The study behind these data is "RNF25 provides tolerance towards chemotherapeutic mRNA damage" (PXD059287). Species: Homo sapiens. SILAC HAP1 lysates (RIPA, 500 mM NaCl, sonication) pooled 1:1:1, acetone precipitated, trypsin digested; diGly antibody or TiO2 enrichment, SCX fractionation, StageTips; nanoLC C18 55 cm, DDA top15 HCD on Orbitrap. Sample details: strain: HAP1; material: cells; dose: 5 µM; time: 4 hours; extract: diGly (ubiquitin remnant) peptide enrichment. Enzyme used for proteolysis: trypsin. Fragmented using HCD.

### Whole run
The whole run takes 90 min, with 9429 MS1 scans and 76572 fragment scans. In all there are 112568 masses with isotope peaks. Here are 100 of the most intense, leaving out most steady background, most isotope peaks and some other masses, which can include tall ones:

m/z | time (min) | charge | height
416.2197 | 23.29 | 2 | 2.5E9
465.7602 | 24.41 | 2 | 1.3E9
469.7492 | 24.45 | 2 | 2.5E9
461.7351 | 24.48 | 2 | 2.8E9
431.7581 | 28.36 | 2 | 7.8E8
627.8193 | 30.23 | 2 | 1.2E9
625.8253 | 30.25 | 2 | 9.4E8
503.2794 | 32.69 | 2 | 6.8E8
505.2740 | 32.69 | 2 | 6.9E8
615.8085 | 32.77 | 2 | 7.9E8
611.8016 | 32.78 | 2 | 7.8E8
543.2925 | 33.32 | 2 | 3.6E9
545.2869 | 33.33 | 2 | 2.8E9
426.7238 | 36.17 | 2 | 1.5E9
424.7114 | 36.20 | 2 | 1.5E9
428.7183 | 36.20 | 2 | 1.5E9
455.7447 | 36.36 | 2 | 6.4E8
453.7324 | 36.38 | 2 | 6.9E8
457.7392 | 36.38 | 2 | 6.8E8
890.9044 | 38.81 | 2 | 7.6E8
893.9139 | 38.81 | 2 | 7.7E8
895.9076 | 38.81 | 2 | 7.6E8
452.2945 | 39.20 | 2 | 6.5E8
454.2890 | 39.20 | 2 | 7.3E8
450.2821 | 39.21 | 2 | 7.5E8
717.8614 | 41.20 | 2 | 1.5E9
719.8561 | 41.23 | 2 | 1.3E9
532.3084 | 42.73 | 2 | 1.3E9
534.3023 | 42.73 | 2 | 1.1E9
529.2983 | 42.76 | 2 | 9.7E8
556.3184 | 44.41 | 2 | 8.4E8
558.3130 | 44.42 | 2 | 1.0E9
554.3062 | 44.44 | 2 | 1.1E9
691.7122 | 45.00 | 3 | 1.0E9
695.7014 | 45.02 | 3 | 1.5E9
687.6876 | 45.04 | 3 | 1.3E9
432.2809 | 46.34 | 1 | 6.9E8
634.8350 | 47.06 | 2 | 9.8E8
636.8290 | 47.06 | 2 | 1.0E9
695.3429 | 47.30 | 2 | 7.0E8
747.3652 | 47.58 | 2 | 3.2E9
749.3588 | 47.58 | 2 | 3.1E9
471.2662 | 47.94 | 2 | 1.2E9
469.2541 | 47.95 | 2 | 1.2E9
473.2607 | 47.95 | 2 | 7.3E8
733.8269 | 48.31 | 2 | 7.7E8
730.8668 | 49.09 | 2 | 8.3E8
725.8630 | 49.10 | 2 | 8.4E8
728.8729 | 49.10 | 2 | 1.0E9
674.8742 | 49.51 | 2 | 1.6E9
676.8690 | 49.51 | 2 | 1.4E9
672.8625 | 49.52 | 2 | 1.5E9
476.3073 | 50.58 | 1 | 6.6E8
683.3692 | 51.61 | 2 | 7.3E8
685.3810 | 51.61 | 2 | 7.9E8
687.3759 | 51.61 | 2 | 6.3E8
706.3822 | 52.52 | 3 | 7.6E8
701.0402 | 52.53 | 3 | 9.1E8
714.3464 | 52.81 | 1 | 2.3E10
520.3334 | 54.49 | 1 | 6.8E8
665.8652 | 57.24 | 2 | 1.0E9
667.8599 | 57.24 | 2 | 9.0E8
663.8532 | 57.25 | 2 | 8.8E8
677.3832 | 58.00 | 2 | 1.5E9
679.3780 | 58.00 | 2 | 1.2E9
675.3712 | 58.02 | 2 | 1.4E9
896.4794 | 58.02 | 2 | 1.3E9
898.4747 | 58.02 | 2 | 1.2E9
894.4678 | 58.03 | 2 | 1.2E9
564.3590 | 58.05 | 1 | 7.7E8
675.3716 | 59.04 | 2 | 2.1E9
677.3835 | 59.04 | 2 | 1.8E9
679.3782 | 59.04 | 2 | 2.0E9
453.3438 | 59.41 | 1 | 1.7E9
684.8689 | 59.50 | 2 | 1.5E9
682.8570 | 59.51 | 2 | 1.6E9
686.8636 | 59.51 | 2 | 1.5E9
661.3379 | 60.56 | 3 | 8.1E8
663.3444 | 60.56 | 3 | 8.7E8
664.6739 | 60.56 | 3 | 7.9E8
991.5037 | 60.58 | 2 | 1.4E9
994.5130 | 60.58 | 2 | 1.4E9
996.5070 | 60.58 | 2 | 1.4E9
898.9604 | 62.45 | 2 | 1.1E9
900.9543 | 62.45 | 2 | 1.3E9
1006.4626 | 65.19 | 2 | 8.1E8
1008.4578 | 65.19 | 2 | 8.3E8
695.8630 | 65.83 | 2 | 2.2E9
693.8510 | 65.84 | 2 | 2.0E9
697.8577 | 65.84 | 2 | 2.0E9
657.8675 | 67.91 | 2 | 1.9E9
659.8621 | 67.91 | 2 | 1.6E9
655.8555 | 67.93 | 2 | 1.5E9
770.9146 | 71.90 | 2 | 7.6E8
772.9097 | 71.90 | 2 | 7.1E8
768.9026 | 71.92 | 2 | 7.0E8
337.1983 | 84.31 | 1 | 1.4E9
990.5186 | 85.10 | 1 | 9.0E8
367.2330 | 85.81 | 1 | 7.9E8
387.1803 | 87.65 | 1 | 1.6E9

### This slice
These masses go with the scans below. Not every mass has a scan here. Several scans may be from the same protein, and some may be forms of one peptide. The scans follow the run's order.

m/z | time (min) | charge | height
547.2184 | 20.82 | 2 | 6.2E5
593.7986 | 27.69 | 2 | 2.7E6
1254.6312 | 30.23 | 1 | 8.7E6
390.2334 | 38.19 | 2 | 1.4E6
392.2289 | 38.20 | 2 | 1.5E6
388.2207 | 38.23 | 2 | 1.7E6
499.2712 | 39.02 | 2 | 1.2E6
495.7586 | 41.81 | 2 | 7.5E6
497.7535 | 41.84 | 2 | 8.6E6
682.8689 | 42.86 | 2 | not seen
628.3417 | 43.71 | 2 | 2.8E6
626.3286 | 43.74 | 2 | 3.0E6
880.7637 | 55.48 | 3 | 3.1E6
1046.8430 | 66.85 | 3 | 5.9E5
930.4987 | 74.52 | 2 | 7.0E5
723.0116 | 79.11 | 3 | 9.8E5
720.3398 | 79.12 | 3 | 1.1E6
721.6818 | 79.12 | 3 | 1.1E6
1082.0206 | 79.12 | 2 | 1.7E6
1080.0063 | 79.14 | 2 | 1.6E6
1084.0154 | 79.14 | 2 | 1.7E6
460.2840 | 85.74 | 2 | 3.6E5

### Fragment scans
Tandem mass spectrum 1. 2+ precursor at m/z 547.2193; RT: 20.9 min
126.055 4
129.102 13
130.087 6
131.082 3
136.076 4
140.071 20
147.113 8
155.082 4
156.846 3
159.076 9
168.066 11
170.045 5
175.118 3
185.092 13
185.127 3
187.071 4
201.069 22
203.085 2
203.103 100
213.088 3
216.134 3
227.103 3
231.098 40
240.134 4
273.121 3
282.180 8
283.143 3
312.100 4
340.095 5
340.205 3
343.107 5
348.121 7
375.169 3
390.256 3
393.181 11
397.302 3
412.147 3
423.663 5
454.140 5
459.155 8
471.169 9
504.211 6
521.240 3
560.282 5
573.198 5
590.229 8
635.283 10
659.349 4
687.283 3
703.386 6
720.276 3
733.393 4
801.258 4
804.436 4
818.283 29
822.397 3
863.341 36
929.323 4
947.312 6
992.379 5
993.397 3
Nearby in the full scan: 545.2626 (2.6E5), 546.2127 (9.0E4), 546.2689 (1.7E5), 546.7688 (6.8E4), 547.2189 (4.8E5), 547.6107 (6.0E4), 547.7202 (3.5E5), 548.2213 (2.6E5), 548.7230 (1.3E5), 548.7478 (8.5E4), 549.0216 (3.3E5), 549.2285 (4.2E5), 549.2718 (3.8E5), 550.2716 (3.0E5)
Fragment annotation: none
ID: none found

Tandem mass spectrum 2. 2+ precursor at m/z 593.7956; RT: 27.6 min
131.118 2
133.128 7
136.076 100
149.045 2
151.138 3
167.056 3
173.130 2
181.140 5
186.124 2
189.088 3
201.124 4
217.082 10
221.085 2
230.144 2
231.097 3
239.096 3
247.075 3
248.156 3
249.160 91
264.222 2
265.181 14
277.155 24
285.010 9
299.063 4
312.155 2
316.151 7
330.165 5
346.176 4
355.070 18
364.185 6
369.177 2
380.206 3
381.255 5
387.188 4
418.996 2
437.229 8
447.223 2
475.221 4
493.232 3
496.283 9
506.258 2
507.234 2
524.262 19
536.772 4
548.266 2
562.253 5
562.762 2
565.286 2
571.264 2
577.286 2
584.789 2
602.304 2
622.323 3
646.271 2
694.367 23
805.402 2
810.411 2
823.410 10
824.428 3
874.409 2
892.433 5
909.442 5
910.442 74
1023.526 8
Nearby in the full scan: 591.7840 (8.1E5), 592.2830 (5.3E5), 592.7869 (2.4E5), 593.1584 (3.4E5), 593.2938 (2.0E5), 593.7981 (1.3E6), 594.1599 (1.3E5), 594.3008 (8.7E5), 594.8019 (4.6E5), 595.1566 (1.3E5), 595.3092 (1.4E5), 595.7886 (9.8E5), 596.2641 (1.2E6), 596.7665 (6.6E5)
Fragment annotation:
151.138: y1
265.181: y2
380.206: y3
437.229: y4
524.262: y5
694.367: y7
823.410: y8
910.442: y9
1023.526: y10
277.155: b2
364.185: b3
493.232: b4
133.128: y1-H2O
248.156: y2-NH3
507.234: y5-NH3
577.286: y6-H2O
805.402: y8-H2O
892.433: y9-H2O
346.176: b3-H2O
475.221: b4-H2O
249.160: a2
584.789: prec-H2O^2
173.130: internal LS-CO
189.088: internal SE-CO
201.124: internal LS
217.082: internal SE
312.155: internal LSE-H2O
316.151: internal SEV
330.165: internal LSE
387.188: internal SEVA
136.076: immonium Y
ID: YLSEVASGDNK(+4)
Confidence: very strong
Not ruled out: none

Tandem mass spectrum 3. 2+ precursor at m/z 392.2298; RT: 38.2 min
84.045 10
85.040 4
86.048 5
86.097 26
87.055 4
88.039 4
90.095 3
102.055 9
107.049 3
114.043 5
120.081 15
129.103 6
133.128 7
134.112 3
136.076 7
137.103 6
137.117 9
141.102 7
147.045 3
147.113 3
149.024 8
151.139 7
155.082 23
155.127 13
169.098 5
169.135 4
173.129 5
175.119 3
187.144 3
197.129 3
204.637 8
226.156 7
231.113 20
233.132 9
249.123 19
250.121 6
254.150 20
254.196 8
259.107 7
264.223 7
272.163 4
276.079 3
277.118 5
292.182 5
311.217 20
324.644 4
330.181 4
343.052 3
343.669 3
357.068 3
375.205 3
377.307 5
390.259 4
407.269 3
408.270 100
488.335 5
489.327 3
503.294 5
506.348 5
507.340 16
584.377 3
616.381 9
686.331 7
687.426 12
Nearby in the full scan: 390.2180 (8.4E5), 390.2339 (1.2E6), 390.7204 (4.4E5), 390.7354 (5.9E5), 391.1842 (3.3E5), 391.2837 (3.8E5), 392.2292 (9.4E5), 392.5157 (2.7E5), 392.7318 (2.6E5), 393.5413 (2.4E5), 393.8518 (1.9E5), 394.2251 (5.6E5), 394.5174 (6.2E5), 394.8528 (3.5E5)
Fragment annotation:
155.127: y1
254.196: y2
311.217: y3
408.270: y4
204.637: y4^2
507.340: y5
277.118: b2
137.117: y1-H2O
390.259: y4-H2O
259.107: b2-H2O
102.055: a1
249.123: a2
254.150: internal VPG
84.045: immonium E-H2O
120.081: immonium F
ID: EFVPGVK(+8)
Confidence: very strong
Not ruled out: none

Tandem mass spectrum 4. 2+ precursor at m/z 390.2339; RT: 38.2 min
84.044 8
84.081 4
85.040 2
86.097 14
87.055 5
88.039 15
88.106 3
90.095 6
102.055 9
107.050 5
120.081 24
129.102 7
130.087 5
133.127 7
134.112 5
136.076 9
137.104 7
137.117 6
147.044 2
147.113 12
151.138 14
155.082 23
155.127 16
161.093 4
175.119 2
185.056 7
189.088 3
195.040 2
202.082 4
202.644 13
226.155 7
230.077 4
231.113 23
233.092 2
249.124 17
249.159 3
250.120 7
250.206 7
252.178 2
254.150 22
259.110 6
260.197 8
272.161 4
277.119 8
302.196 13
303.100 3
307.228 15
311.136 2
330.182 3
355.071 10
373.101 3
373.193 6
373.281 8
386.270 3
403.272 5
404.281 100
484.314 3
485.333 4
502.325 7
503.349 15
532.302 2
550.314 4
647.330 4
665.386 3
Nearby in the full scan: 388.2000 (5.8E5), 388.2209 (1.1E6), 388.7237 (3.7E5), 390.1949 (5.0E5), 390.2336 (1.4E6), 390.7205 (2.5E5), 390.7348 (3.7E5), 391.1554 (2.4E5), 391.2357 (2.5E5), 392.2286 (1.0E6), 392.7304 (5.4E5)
Relative to scan 3, this peptide measures about 3.99 Da lighter. Shared peaks include that scan's b2. Moved by the same mass, divided by the ion's charge: scan 3's y1 to 151.138, y2 to 250.206, y3 to 307.228, y4 to 404.281, y4^2 to 202.644.
Fragment annotation:
151.138: y1
250.206: y2
307.228: y3
404.281: y4
202.644: y4^2
503.349: y5
252.178: y5^2
277.119: b2
133.127: y1-H2O
134.112: y1-NH3
386.270: y4-H2O
259.110: b2-H2O
102.055: a1
249.124: a2
155.082: internal PG
254.150: internal VPG
84.044: immonium E-H2O
120.081: immonium F
ID: EFVPGVK(+4)
Confidence: very strong
Not ruled out: none

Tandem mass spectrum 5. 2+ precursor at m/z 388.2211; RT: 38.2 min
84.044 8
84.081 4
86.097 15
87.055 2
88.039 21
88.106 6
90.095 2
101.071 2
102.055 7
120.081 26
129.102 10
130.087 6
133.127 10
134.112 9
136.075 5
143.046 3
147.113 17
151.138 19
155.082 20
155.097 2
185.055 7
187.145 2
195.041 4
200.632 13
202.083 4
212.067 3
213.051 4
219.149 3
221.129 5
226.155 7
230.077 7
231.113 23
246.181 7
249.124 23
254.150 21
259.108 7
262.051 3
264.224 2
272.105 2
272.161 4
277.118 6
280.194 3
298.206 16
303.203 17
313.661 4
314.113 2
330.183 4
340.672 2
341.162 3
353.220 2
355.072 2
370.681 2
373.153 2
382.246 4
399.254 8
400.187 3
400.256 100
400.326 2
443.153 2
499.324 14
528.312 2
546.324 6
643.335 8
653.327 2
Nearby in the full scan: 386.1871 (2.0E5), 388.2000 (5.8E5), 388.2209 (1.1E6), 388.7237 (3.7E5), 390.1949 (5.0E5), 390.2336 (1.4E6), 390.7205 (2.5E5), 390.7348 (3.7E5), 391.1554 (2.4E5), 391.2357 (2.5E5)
Against scan 4, the neutral mass is about 4.03 Da lighter. Recurring here: that scan's b2. Moved by the same mass, divided by the ion's charge: that scan's y1 to 147.113, y2 to 246.181, y3 to 303.203, y4 to 400.256, y4^2 to 200.632.
Fragment annotation:
147.113: y1
246.181: y2
303.203: y3
400.256: y4
200.632: y4^2
499.324: y5
277.118: b2
129.102: y1-H2O
130.087: y1-NH3
382.246: y4-H2O
259.108: b2-H2O
102.055: a1
249.124: a2
155.082: internal PG
254.150: internal VPG
353.220: internal VPGV
84.044: immonium E-H2O
84.081: immonium K-NH3
120.081: immonium F
ID: EFVPGVK
Confidence: strong
Not ruled out: none

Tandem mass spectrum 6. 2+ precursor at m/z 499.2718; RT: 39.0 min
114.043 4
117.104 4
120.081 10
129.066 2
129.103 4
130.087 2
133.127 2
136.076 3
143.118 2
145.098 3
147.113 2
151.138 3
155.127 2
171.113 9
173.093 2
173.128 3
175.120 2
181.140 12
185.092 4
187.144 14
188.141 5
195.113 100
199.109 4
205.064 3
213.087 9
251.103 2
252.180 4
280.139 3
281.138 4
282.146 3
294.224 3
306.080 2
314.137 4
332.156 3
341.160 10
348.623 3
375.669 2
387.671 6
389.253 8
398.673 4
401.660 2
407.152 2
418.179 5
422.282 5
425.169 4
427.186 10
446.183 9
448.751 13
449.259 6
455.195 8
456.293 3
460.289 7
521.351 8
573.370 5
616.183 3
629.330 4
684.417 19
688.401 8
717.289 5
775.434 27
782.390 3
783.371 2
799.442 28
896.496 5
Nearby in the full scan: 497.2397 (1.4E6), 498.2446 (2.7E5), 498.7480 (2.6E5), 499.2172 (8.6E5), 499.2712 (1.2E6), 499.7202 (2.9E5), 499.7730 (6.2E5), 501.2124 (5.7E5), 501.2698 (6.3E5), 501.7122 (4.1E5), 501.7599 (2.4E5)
Fragment annotation:
181.140: y1
294.224: y2
422.282: y3
521.351: y4
684.417: y5
799.442: y6
896.496: y7
448.751: y7^2
199.109: b2
314.137: b3
171.113: a2
136.076: immonium Y
ID: TPDYVQIR(+6)
Confidence: very strong
Not ruled out: none

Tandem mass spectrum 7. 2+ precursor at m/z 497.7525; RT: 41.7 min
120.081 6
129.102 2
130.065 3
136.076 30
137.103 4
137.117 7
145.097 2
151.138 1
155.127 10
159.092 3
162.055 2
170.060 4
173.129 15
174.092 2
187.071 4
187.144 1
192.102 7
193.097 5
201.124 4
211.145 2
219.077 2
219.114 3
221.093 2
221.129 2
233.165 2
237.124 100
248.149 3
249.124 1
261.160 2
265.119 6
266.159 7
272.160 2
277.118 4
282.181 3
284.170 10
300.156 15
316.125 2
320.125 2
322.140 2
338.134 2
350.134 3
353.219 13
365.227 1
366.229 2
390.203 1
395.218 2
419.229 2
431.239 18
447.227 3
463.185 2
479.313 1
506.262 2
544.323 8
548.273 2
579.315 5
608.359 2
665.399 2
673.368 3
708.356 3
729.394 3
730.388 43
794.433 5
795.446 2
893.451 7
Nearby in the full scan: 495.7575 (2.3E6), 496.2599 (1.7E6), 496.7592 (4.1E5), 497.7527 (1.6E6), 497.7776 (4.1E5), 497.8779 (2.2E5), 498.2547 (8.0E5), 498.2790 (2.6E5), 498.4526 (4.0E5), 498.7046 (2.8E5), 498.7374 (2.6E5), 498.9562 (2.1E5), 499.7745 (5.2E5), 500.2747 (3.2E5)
Fragment annotation:
155.127: y1
284.170: y2
431.239: y3
544.323: y4
673.368: y5
730.388: y6
893.451: y7
447.227: y7^2
265.119: b2
322.140: b3
137.117: y1-H2O
266.159: y2-H2O
237.124: a2
187.071: internal GE
193.097: internal YG-CO
221.093: internal YG
233.165: internal IF-CO
249.124: internal FE-CO
261.160: internal IF
277.118: internal FE
300.156: internal GEI
350.134: internal YGE
390.203: internal EIF
120.081: immonium F
136.076: immonium Y
ID: TYGEIFEK(+8)
Confidence: very strong
Not ruled out: none

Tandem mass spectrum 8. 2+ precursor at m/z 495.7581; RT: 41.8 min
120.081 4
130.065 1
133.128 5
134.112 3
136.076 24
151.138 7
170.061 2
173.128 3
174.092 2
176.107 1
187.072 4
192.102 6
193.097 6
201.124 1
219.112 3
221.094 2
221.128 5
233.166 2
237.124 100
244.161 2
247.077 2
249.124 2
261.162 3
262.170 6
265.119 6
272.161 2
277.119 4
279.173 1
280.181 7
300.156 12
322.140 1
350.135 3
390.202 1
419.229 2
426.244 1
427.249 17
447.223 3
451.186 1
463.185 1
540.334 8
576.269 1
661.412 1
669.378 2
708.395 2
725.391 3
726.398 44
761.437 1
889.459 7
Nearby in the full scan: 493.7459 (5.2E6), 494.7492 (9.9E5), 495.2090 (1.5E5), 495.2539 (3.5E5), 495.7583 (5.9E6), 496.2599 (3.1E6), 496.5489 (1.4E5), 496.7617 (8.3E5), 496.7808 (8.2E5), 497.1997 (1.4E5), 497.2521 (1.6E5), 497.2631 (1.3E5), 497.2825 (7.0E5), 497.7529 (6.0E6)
Against scan 7, this peptide measures about 3.99 Da lighter. Recurring here: that scan's b2 and b3. Moved by the same mass: scan 7's y1 to 151.138, y2 to 280.181, y3 to 427.249, y4 to 540.334, y5 to 669.378.
Fragment annotation:
151.138: y1
280.181: y2
427.249: y3
540.334: y4
669.378: y5
726.398: y6
889.459: y7
265.119: b2
322.140: b3
451.186: b4
133.128: y1-H2O
134.112: y1-NH3
262.170: y2-H2O
237.124: a2
187.072: internal GE
193.097: internal YG-CO
221.094: internal YG
233.166: internal IF-CO
249.124: internal FE-CO
261.162: internal IF
277.119: internal FE
300.156: internal GEI
350.135: internal YGE
390.202: internal EIF
447.223: internal GEIF
120.081: immonium F
136.076: immonium Y
ID: TYGEIFEK(+4)
Confidence: very strong
Not ruled out: none

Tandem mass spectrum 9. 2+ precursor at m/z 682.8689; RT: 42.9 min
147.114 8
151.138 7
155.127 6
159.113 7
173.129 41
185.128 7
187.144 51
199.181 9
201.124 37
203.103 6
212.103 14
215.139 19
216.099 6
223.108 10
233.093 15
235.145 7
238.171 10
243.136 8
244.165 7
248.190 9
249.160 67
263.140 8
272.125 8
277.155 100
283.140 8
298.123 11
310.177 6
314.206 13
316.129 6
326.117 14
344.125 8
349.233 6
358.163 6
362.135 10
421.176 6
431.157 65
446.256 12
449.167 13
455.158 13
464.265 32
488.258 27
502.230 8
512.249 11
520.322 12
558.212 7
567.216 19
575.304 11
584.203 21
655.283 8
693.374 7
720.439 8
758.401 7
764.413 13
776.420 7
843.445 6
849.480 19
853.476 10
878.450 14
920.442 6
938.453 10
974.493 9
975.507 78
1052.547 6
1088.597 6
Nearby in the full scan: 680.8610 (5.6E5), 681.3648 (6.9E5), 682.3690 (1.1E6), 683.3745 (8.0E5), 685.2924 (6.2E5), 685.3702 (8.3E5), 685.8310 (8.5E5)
Fragment annotation:
151.138: y1
238.171: y2
464.265: y4
693.374: y6
764.413: y7
878.450: y8
975.507: y9
488.258: y9^2
1088.597: y10
277.155: b2
446.256: y4-H2O
575.304: y5-NH3
249.160: a2
283.140: internal PNA
512.249: internal PNATQ
ID: YLIPNATQPESK(+4)
Confidence: very strong
Not ruled out: none

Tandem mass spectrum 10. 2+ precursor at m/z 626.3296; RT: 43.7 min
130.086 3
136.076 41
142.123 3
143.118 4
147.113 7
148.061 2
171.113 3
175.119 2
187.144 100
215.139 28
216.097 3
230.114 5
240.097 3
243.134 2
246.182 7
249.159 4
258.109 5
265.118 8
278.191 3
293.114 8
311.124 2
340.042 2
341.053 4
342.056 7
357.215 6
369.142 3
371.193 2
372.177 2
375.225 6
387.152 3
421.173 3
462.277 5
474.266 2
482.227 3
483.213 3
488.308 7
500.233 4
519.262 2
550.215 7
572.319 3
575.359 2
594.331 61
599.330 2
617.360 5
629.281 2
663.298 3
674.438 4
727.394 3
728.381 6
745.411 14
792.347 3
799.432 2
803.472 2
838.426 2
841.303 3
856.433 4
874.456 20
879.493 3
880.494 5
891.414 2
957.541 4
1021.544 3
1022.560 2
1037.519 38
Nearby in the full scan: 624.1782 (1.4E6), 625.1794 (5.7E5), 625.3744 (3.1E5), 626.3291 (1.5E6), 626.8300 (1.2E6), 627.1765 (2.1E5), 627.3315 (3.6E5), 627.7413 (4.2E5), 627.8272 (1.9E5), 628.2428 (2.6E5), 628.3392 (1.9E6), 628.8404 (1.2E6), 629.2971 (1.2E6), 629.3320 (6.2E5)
Fragment annotation:
147.113: y1
246.182: y2
375.225: y3
488.308: y4
745.411: y6
874.456: y7
1037.519: y8
519.262: y8^2
215.139: b2
130.086: y1-NH3
357.215: y3-H2O
727.394: y6-H2O
728.381: y6-NH3
187.144: a2
230.114: internal EQ-CO
240.097: internal EQ-H2O
243.134: internal EI
258.109: internal EQ
265.118: internal YE-CO
293.114: internal YE
369.142: internal EQE-H2O
371.193: internal QEI
372.177: internal EIE
387.152: internal EQE
421.173: internal YEQ
500.233: internal EQEI
550.215: internal YEQE
136.076: immonium Y
ID: TLYEQEIEVK
Confidence: very strong
Not ruled out: none

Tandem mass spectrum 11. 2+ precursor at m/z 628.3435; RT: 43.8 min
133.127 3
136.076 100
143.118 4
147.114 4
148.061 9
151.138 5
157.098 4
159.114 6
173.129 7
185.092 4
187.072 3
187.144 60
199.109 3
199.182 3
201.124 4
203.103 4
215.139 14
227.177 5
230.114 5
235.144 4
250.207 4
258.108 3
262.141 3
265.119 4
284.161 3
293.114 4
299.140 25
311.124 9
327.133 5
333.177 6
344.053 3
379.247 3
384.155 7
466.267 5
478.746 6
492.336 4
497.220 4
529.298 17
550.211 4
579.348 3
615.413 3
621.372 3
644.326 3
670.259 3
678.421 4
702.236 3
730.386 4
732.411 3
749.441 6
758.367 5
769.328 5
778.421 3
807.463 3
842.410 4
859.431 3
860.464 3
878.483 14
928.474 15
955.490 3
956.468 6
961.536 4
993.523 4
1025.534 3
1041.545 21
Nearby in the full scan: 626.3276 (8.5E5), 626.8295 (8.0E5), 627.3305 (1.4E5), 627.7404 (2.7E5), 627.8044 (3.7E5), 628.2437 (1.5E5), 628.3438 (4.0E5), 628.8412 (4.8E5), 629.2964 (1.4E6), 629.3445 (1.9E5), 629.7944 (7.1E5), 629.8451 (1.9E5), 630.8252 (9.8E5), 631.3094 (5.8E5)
Against scan 10, this peptide measures about 4.03 Da heavier. Shared peaks include scan 10's b2. Shifted by that mass: scan 10's y1 to 151.138, y2 to 250.207, y3 to 379.247, y4 to 492.336, y6 to 749.441.
Fragment annotation:
151.138: y1
250.207: y2
379.247: y3
492.336: y4
621.372: y5
749.441: y6
878.483: y7
1041.545: y8
215.139: b2
133.127: y1-H2O
732.411: y6-NH3
860.464: y7-H2O
859.431: b7-H2O
187.144: a2
230.114: internal EQ-CO
258.108: internal EQ
265.119: internal YE-CO
293.114: internal YE
136.076: immonium Y
ID: TLYEQEIEVK(+4)
Confidence: very strong
Not ruled out: none

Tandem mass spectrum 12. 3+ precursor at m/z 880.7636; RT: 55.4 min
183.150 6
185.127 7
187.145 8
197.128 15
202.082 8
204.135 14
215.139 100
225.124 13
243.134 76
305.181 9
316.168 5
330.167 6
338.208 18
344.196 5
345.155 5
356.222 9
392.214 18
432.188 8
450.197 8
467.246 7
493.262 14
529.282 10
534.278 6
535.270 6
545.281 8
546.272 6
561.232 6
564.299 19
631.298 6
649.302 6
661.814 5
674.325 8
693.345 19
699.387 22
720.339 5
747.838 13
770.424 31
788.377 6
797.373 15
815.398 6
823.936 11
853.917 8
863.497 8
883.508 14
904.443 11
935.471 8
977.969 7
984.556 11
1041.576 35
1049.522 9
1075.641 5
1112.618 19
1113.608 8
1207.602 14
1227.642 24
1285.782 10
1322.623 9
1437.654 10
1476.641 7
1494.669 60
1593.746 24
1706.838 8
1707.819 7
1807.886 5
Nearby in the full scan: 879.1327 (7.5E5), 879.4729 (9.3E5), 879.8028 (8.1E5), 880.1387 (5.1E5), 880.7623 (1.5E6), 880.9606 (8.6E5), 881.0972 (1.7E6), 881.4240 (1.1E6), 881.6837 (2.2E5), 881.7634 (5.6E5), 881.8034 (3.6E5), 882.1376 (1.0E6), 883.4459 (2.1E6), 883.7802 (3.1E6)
Fragment annotation:
204.135: y2
305.181: y3
392.214: y4
493.262: y5
564.299: y6
693.345: y7
935.471: y8
1049.522: y9
1207.602: y11
1322.623: y12
661.814: y12^2
1437.654: y13
1494.669: y14
747.838: y14^2
1593.746: y15
797.373: y15^2
1706.838: y16
853.917: y16^2
1807.886: y17
904.443: y17^2
977.969: y18^2
243.134: b2
356.222: b3
1476.641: y14-H2O
788.377: y15-H2O^2
225.124: b2-H2O
338.208: b3-H2O
467.246: b4-H2O
815.398: b7-H2O
215.139: a2
202.082: internal SN
330.167: internal LES
450.197: internal SNFT
ID: ELLESNFTLVGDDGTNK(gg)EATSTGK
Confidence: very strong
Not ruled out: none

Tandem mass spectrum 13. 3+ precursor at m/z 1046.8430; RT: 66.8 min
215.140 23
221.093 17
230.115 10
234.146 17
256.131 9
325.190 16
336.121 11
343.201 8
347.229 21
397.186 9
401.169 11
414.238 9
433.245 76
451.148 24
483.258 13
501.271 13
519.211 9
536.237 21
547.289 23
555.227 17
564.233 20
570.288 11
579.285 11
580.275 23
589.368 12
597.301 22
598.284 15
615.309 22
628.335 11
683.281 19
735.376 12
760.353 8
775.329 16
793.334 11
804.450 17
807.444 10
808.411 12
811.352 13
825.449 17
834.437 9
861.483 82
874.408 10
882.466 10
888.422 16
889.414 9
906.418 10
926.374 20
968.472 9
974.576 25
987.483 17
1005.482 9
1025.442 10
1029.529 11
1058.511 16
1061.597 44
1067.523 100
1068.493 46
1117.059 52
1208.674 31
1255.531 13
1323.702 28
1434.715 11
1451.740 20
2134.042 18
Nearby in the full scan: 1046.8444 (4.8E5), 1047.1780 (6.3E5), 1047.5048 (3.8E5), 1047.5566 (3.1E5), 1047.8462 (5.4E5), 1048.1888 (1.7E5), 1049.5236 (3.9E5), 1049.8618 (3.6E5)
Fragment annotation:
234.146: y2
347.229: y3
589.368: y4
804.450: y6
861.483: y7
974.576: y8
1061.597: y9
1208.674: y10
1323.702: y11
1451.740: y12
968.472: y15^2
2134.042: y17
1067.523: y17^2
1117.059: y18^2
221.093: b2
336.121: b3
451.148: b4
564.233: b5
793.334: b7
906.418: b8
1005.482: b9
1434.715: y12-NH3
1058.511: y17-H2O^2
775.329: b7-H2O
888.422: b8-H2O
889.414: b8-NH3
987.483: b9-H2O
536.237: a5
215.140: internal TI
230.115: internal QT
325.190: internal LQT-H2O
343.201: internal LQT
555.227: internal PTC[+125.0477]Q
683.281: internal PTC[+125.0477]QQ
ID: GYDDLQTIVPTC[+125.0477]QQQDFSIGSQK[+114.0429]LSK
Confidence: strong
Not ruled out: none

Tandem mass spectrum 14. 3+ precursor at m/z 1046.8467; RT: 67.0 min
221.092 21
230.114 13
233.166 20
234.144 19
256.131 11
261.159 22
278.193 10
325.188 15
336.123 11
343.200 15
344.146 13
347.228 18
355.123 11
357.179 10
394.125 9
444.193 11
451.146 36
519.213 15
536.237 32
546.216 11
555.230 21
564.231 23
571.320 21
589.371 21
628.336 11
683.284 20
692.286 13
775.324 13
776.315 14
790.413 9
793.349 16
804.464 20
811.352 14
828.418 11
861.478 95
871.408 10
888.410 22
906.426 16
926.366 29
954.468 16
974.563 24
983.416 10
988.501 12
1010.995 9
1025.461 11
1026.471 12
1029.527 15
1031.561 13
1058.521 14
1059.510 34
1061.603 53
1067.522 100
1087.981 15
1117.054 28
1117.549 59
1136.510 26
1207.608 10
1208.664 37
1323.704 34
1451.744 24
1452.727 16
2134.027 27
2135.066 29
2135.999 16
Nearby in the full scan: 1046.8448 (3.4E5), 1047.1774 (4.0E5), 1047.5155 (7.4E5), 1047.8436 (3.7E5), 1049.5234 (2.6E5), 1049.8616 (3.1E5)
Same precursor as scan 13 and at about the same time. Recurring here: scan 13's y8, y9, y10, y11, y12, y17, y17^2 and y18^2.
Fragment annotation:
234.144: y2
347.228: y3
589.371: y4
804.464: y6
861.478: y7
974.563: y8
1061.603: y9
1208.664: y10
1323.704: y11
1451.744: y12
790.413: y13^2
2134.027: y17
1067.522: y17^2
1117.054: y18^2
221.092: b2
336.123: b3
451.146: b4
564.231: b5
692.286: b6
793.349: b7
906.426: b8
1058.521: y17-H2O^2
546.216: b5-H2O
775.324: b7-H2O
776.315: b7-NH3
888.410: b8-H2O
536.237: a5
230.114: internal QT
325.188: internal LQT-H2O
343.200: internal LQT
344.146: internal DDL
357.179: internal DLQ
394.125: internal YDD
571.320: internal SQK[+114.0429]L
683.284: internal PTC[+125.0477]QQ
1117.549: y18^2 13C
ID: GYDDLQTIVPTC[+125.0477]QQQDFSIGSQK[+114.0429]LSK
Confidence: strong
Not ruled out: none

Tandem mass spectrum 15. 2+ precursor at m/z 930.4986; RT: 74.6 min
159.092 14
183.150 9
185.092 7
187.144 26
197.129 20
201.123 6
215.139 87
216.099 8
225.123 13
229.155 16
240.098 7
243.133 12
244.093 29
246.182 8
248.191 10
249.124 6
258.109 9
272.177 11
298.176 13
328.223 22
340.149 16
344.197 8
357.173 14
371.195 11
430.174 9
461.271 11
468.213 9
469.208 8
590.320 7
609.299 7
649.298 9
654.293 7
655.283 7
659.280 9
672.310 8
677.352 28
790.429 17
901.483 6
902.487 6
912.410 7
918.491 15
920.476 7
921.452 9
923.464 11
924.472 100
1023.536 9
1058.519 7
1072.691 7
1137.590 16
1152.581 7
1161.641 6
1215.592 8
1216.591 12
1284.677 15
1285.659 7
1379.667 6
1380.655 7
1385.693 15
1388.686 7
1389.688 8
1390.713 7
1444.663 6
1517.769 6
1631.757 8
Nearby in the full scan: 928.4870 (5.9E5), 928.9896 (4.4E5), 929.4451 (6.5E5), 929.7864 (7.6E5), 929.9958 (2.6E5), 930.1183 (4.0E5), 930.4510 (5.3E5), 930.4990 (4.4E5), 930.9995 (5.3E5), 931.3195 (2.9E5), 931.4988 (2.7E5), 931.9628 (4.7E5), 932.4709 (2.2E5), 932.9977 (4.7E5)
Fragment annotation:
248.191: y2
924.472: y9
1023.536: y10
1137.590: y11
1385.693: y13
215.139: b2
328.223: b3
197.129: b2-H2O
918.491: b8-H2O
187.144: a2
ID: TLLFTFNVPGSGNTYPK(+4)
Confidence: very strong
Not ruled out: none

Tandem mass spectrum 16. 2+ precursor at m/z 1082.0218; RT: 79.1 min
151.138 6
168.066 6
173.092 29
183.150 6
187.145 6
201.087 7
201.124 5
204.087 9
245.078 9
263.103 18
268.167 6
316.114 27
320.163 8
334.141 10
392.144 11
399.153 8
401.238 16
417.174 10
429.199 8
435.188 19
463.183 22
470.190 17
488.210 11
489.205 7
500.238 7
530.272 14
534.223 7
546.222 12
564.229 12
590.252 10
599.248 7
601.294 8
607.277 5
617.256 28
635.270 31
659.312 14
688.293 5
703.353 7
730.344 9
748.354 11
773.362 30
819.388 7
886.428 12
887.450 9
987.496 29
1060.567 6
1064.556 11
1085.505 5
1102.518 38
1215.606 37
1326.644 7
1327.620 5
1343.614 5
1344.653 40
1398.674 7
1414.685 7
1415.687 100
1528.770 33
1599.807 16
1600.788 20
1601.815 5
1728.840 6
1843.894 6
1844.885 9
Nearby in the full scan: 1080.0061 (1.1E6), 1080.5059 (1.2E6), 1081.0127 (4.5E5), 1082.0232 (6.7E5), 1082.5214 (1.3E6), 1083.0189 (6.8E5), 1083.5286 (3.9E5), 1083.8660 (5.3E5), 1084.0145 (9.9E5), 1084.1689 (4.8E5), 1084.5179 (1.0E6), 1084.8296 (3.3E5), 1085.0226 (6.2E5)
Fragment annotation:
151.138: y1
401.238: y3
530.272: y4
659.312: y5
773.362: y6
987.496: y8
1102.518: y9
1215.606: y10
1344.653: y11
1415.687: y12
1528.770: y13
1599.807: y14
1728.840: y15
1843.894: y16
173.092: b2
320.163: b3
435.188: b4
564.229: b5
635.270: b6
748.354: b7
819.388: b8
1085.505: y9-NH3
1326.644: y11-H2O
1327.620: y11-NH3
1398.674: y12-NH3
417.174: b4-H2O
546.222: b5-H2O
617.256: b6-H2O
730.344: b7-H2O
607.277: a6
201.087: internal EA
245.078: internal DE
263.103: internal FD
316.114: internal DEA
334.141: internal AFD
392.144: internal FDE
429.199: internal DEAI
463.183: internal AFDE
1844.885: y16 13C
ID: TAFDEAIAELDTLNEESYK(+4)
Confidence: very strong
Not ruled out: none

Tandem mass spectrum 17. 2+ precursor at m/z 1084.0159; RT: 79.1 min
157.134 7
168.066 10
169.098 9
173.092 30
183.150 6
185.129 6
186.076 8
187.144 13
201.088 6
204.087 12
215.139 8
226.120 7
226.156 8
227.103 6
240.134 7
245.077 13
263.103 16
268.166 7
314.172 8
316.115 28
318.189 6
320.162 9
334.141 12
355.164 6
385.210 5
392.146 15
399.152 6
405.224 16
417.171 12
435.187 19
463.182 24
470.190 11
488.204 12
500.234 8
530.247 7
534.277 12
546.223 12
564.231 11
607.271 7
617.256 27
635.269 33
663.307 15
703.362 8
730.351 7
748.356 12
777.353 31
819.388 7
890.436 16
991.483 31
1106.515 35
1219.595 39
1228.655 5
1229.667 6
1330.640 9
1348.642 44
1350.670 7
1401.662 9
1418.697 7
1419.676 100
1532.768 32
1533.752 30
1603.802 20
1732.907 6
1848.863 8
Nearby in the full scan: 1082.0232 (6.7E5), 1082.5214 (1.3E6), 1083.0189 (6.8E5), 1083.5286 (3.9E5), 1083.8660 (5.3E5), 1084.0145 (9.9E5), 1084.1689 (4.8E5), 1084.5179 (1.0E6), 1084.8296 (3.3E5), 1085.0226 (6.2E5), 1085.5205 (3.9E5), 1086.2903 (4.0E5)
Against scan 16, the neutral mass is about 3.99 Da heavier. Recurring here: scan 16's b2, b3, b4, b5, b6, b7 and b8. Shifted by that mass: that scan's y3 to 405.224, y5 to 663.307, y6 to 777.353, y8 to 991.483, y9 to 1106.515.
Fragment annotation:
318.189: y2
405.224: y3
663.307: y5
777.353: y6
890.436: y7
991.483: y8
1106.515: y9
1219.595: y10
1348.642: y11
1419.676: y12
1532.768: y13
1603.802: y14
173.092: b2
320.162: b3
435.187: b4
564.231: b5
635.269: b6
748.356: b7
819.388: b8
1330.640: y11-H2O
1401.662: y12-H2O
417.171: b4-H2O
546.223: b5-H2O
617.256: b6-H2O
730.351: b7-H2O
607.271: a6
157.134: internal AI-CO
185.129: internal AI
187.144: internal TL-CO
201.088: internal EA
215.139: internal TL
245.077: internal DE
263.103: internal FD
314.172: internal EAI
316.115: internal DEA
334.141: internal AFD
385.210: internal EAIA
392.146: internal FDE
463.182: internal AFDE
ID: TAFDEAIAELDTLNEESYK(+8)
Confidence: very strong
Not ruled out: none

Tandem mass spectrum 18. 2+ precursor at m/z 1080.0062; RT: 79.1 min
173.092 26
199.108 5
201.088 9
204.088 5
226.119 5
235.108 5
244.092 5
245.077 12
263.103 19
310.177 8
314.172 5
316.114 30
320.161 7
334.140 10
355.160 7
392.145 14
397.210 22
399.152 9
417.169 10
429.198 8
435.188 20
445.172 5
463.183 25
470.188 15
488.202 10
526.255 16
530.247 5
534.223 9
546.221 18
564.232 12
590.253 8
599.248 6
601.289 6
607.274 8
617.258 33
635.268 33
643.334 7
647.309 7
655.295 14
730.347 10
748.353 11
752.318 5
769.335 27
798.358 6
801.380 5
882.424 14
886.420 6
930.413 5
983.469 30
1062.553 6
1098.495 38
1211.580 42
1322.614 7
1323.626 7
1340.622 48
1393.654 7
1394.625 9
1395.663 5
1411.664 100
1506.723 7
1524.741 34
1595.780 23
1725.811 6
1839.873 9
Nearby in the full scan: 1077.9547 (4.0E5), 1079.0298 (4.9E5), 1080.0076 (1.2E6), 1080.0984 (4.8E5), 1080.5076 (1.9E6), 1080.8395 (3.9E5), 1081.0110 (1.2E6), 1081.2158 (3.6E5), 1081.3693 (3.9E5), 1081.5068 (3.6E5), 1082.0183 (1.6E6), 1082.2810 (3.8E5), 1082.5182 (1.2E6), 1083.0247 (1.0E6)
Against scan 16, this peptide measures about 4.03 Da lighter. The peaks in common include that scan's b2, b3, b4, b5, b6 and b7. Moved by the same mass: scan 16's y3 to 397.210, y5 to 655.295, y6 to 769.335, y8 to 983.469, y9 to 1098.495.
Fragment annotation:
310.177: y2
397.210: y3
526.255: y4
655.295: y5
769.335: y6
882.424: y7
983.469: y8
1098.495: y9
1211.580: y10
1340.622: y11
1411.664: y12
1524.741: y13
1595.780: y14
173.092: b2
320.161: b3
435.188: b4
564.232: b5
635.268: b6
748.353: b7
752.318: y6-NH3
1322.614: y11-H2O
1393.654: y12-H2O
1394.625: y12-NH3
1506.723: y13-H2O
546.221: b5-H2O
617.258: b6-H2O
730.347: b7-H2O
801.380: b8-H2O
930.413: b9-H2O
607.274: a6
201.088: internal EA
235.108: internal FD-CO
244.092: internal NE
245.077: internal DE
263.103: internal FD
314.172: internal EAI
316.114: internal DEA
334.140: internal AFD
392.145: internal FDE
429.198: internal DEAI
463.183: internal AFDE
1323.626: y11-H2O 13C
ID: TAFDEAIAELDTLNEESYK
Confidence: very strong
Not ruled out: none

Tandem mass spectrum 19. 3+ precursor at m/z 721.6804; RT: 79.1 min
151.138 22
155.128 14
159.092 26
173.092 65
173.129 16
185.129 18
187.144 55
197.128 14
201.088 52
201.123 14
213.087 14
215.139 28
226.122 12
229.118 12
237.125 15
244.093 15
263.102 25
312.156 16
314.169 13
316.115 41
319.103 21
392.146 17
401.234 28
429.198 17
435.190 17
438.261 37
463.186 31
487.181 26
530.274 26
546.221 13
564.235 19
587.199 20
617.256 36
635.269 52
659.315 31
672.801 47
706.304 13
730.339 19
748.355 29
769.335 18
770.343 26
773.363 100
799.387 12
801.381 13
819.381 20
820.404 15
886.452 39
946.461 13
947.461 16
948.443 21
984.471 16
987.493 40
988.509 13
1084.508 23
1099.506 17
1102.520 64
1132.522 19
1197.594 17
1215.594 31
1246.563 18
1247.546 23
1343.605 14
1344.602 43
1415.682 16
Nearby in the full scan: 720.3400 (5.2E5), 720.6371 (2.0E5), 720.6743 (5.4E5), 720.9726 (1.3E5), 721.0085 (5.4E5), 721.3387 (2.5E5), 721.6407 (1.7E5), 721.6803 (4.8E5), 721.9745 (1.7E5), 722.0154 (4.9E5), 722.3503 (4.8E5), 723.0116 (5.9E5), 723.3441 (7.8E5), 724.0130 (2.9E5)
The same neutral mass as scan 16, at another charge and at about the same time. The peaks in common include scan 16's y3, y4, y5, y6, y8, y9, y10 and y12.
Fragment annotation:
151.138: y1
401.234: y3
201.123: y3^2
530.274: y4
659.315: y5
773.363: y6
886.452: y7
987.493: y8
1102.520: y9
1215.594: y10
1415.682: y12
173.092: b2
435.190: b4
564.235: b5
635.269: b6
748.355: b7
819.381: b8
948.443: b9
1084.508: y9-H2O
1197.594: y10-H2O
546.221: b5-H2O
617.256: b6-H2O
730.339: b7-H2O
801.381: b8-H2O
185.129: internal AI
187.144: internal TL-CO
197.128: internal TL-H2O
201.088: internal EA
215.139: internal TL
229.118: internal LD
244.093: internal NE
263.102: internal FD
314.169: internal EAI
316.115: internal DEA
392.146: internal FDE
429.198: internal DEAI
463.186: internal AFDE
ID: TAFDEAIAELDTLNEESYK(+4)
Confidence: very strong
Not ruled out: none

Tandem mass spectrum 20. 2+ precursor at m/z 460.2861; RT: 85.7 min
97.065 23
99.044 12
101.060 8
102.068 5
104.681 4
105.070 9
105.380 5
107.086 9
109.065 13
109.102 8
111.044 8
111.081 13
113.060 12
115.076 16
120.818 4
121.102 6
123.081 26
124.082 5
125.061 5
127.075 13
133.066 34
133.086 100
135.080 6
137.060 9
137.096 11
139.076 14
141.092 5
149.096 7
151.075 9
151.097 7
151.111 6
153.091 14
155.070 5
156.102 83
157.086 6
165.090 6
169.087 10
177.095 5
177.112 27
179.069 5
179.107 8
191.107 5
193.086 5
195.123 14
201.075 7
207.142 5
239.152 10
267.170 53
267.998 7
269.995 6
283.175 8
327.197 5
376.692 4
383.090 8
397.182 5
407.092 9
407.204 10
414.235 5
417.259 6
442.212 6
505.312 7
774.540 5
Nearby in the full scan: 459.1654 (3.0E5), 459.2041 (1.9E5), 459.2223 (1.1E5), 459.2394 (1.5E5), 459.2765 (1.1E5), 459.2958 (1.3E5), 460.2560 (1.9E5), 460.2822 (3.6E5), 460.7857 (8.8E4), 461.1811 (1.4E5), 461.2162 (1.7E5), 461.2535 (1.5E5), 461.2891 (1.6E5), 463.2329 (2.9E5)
Fragment annotation: none
ID: no reliable match

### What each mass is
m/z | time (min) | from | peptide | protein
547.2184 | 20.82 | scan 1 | unassigned | -
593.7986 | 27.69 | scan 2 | YLSEVASGDNK(+4) | YWHAB
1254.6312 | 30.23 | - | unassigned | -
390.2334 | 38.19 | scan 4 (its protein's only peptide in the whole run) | EFVPGVK(+4) | PAIP2 (or a close relative) (rests on one peptide)
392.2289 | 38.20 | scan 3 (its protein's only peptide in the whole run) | EFVPGVK(+8) | PAIP2 (or a close relative) (rests on one peptide)
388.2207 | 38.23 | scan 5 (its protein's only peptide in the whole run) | EFVPGVK | PAIP2 (or a close relative) (rests on one peptide)
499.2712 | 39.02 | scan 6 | TPDYVQIR(+6) | COLGALT2
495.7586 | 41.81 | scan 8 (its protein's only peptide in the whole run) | TYGEIFEK(+4) | NDUFC2 (rests on one peptide)
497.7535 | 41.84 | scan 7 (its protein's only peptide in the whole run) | TYGEIFEK(+8) | NDUFC2 (rests on one peptide)
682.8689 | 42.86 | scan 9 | YLIPNATQPESK(+4) | YWHAB
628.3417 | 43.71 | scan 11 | TLYEQEIEVK(+4) | COLGALT2
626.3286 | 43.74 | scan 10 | TLYEQEIEVK | COLGALT2
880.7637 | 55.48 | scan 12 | ELLESNFTLVGDDGTNK(gg)EATSTGK | CCDC47
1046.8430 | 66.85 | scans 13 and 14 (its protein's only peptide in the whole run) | GYDDLQTIVPTC[+125.0477]QQQDFSIGSQK[+114.0429]LSK | MLX (rests on one peptide)
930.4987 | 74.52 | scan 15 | TLLFTFNVPGSGNTYPK(+4) | CCDC47
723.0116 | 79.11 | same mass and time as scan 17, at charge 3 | TAFDEAIAELDTLNEESYK(+8) | YWHAB
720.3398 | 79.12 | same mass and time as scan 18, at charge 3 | TAFDEAIAELDTLNEESYK | YWHAB
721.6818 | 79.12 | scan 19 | TAFDEAIAELDTLNEESYK(+4) | YWHAB
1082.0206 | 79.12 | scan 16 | TAFDEAIAELDTLNEESYK(+4) | YWHAB
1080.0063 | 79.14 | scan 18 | TAFDEAIAELDTLNEESYK | YWHAB
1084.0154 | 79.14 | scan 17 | TAFDEAIAELDTLNEESYK(+8) | YWHAB
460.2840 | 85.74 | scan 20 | unassigned | -

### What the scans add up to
- Scans 2, 9, 16, 17, 18 and 19: 3 peptides of 14-3-3 protein beta/alpha (YWHAB, P31946). These scans cover residues 106-117, 130-140 and 196-214 of its 246 residues.
- Scans 6, 10 and 11: 2 peptides of Procollagen galactosyltransferase 2 (COLGALT2, Q8IYK4). These scans cover residues 215-222 and 362-371 of its 626 residues.
- Scans 12 and 15: 2 peptides of PAT complex subunit CCDC47 (CCDC47, Q96A33). These scans cover residues 173-196 and 358-374 of its 483 residues.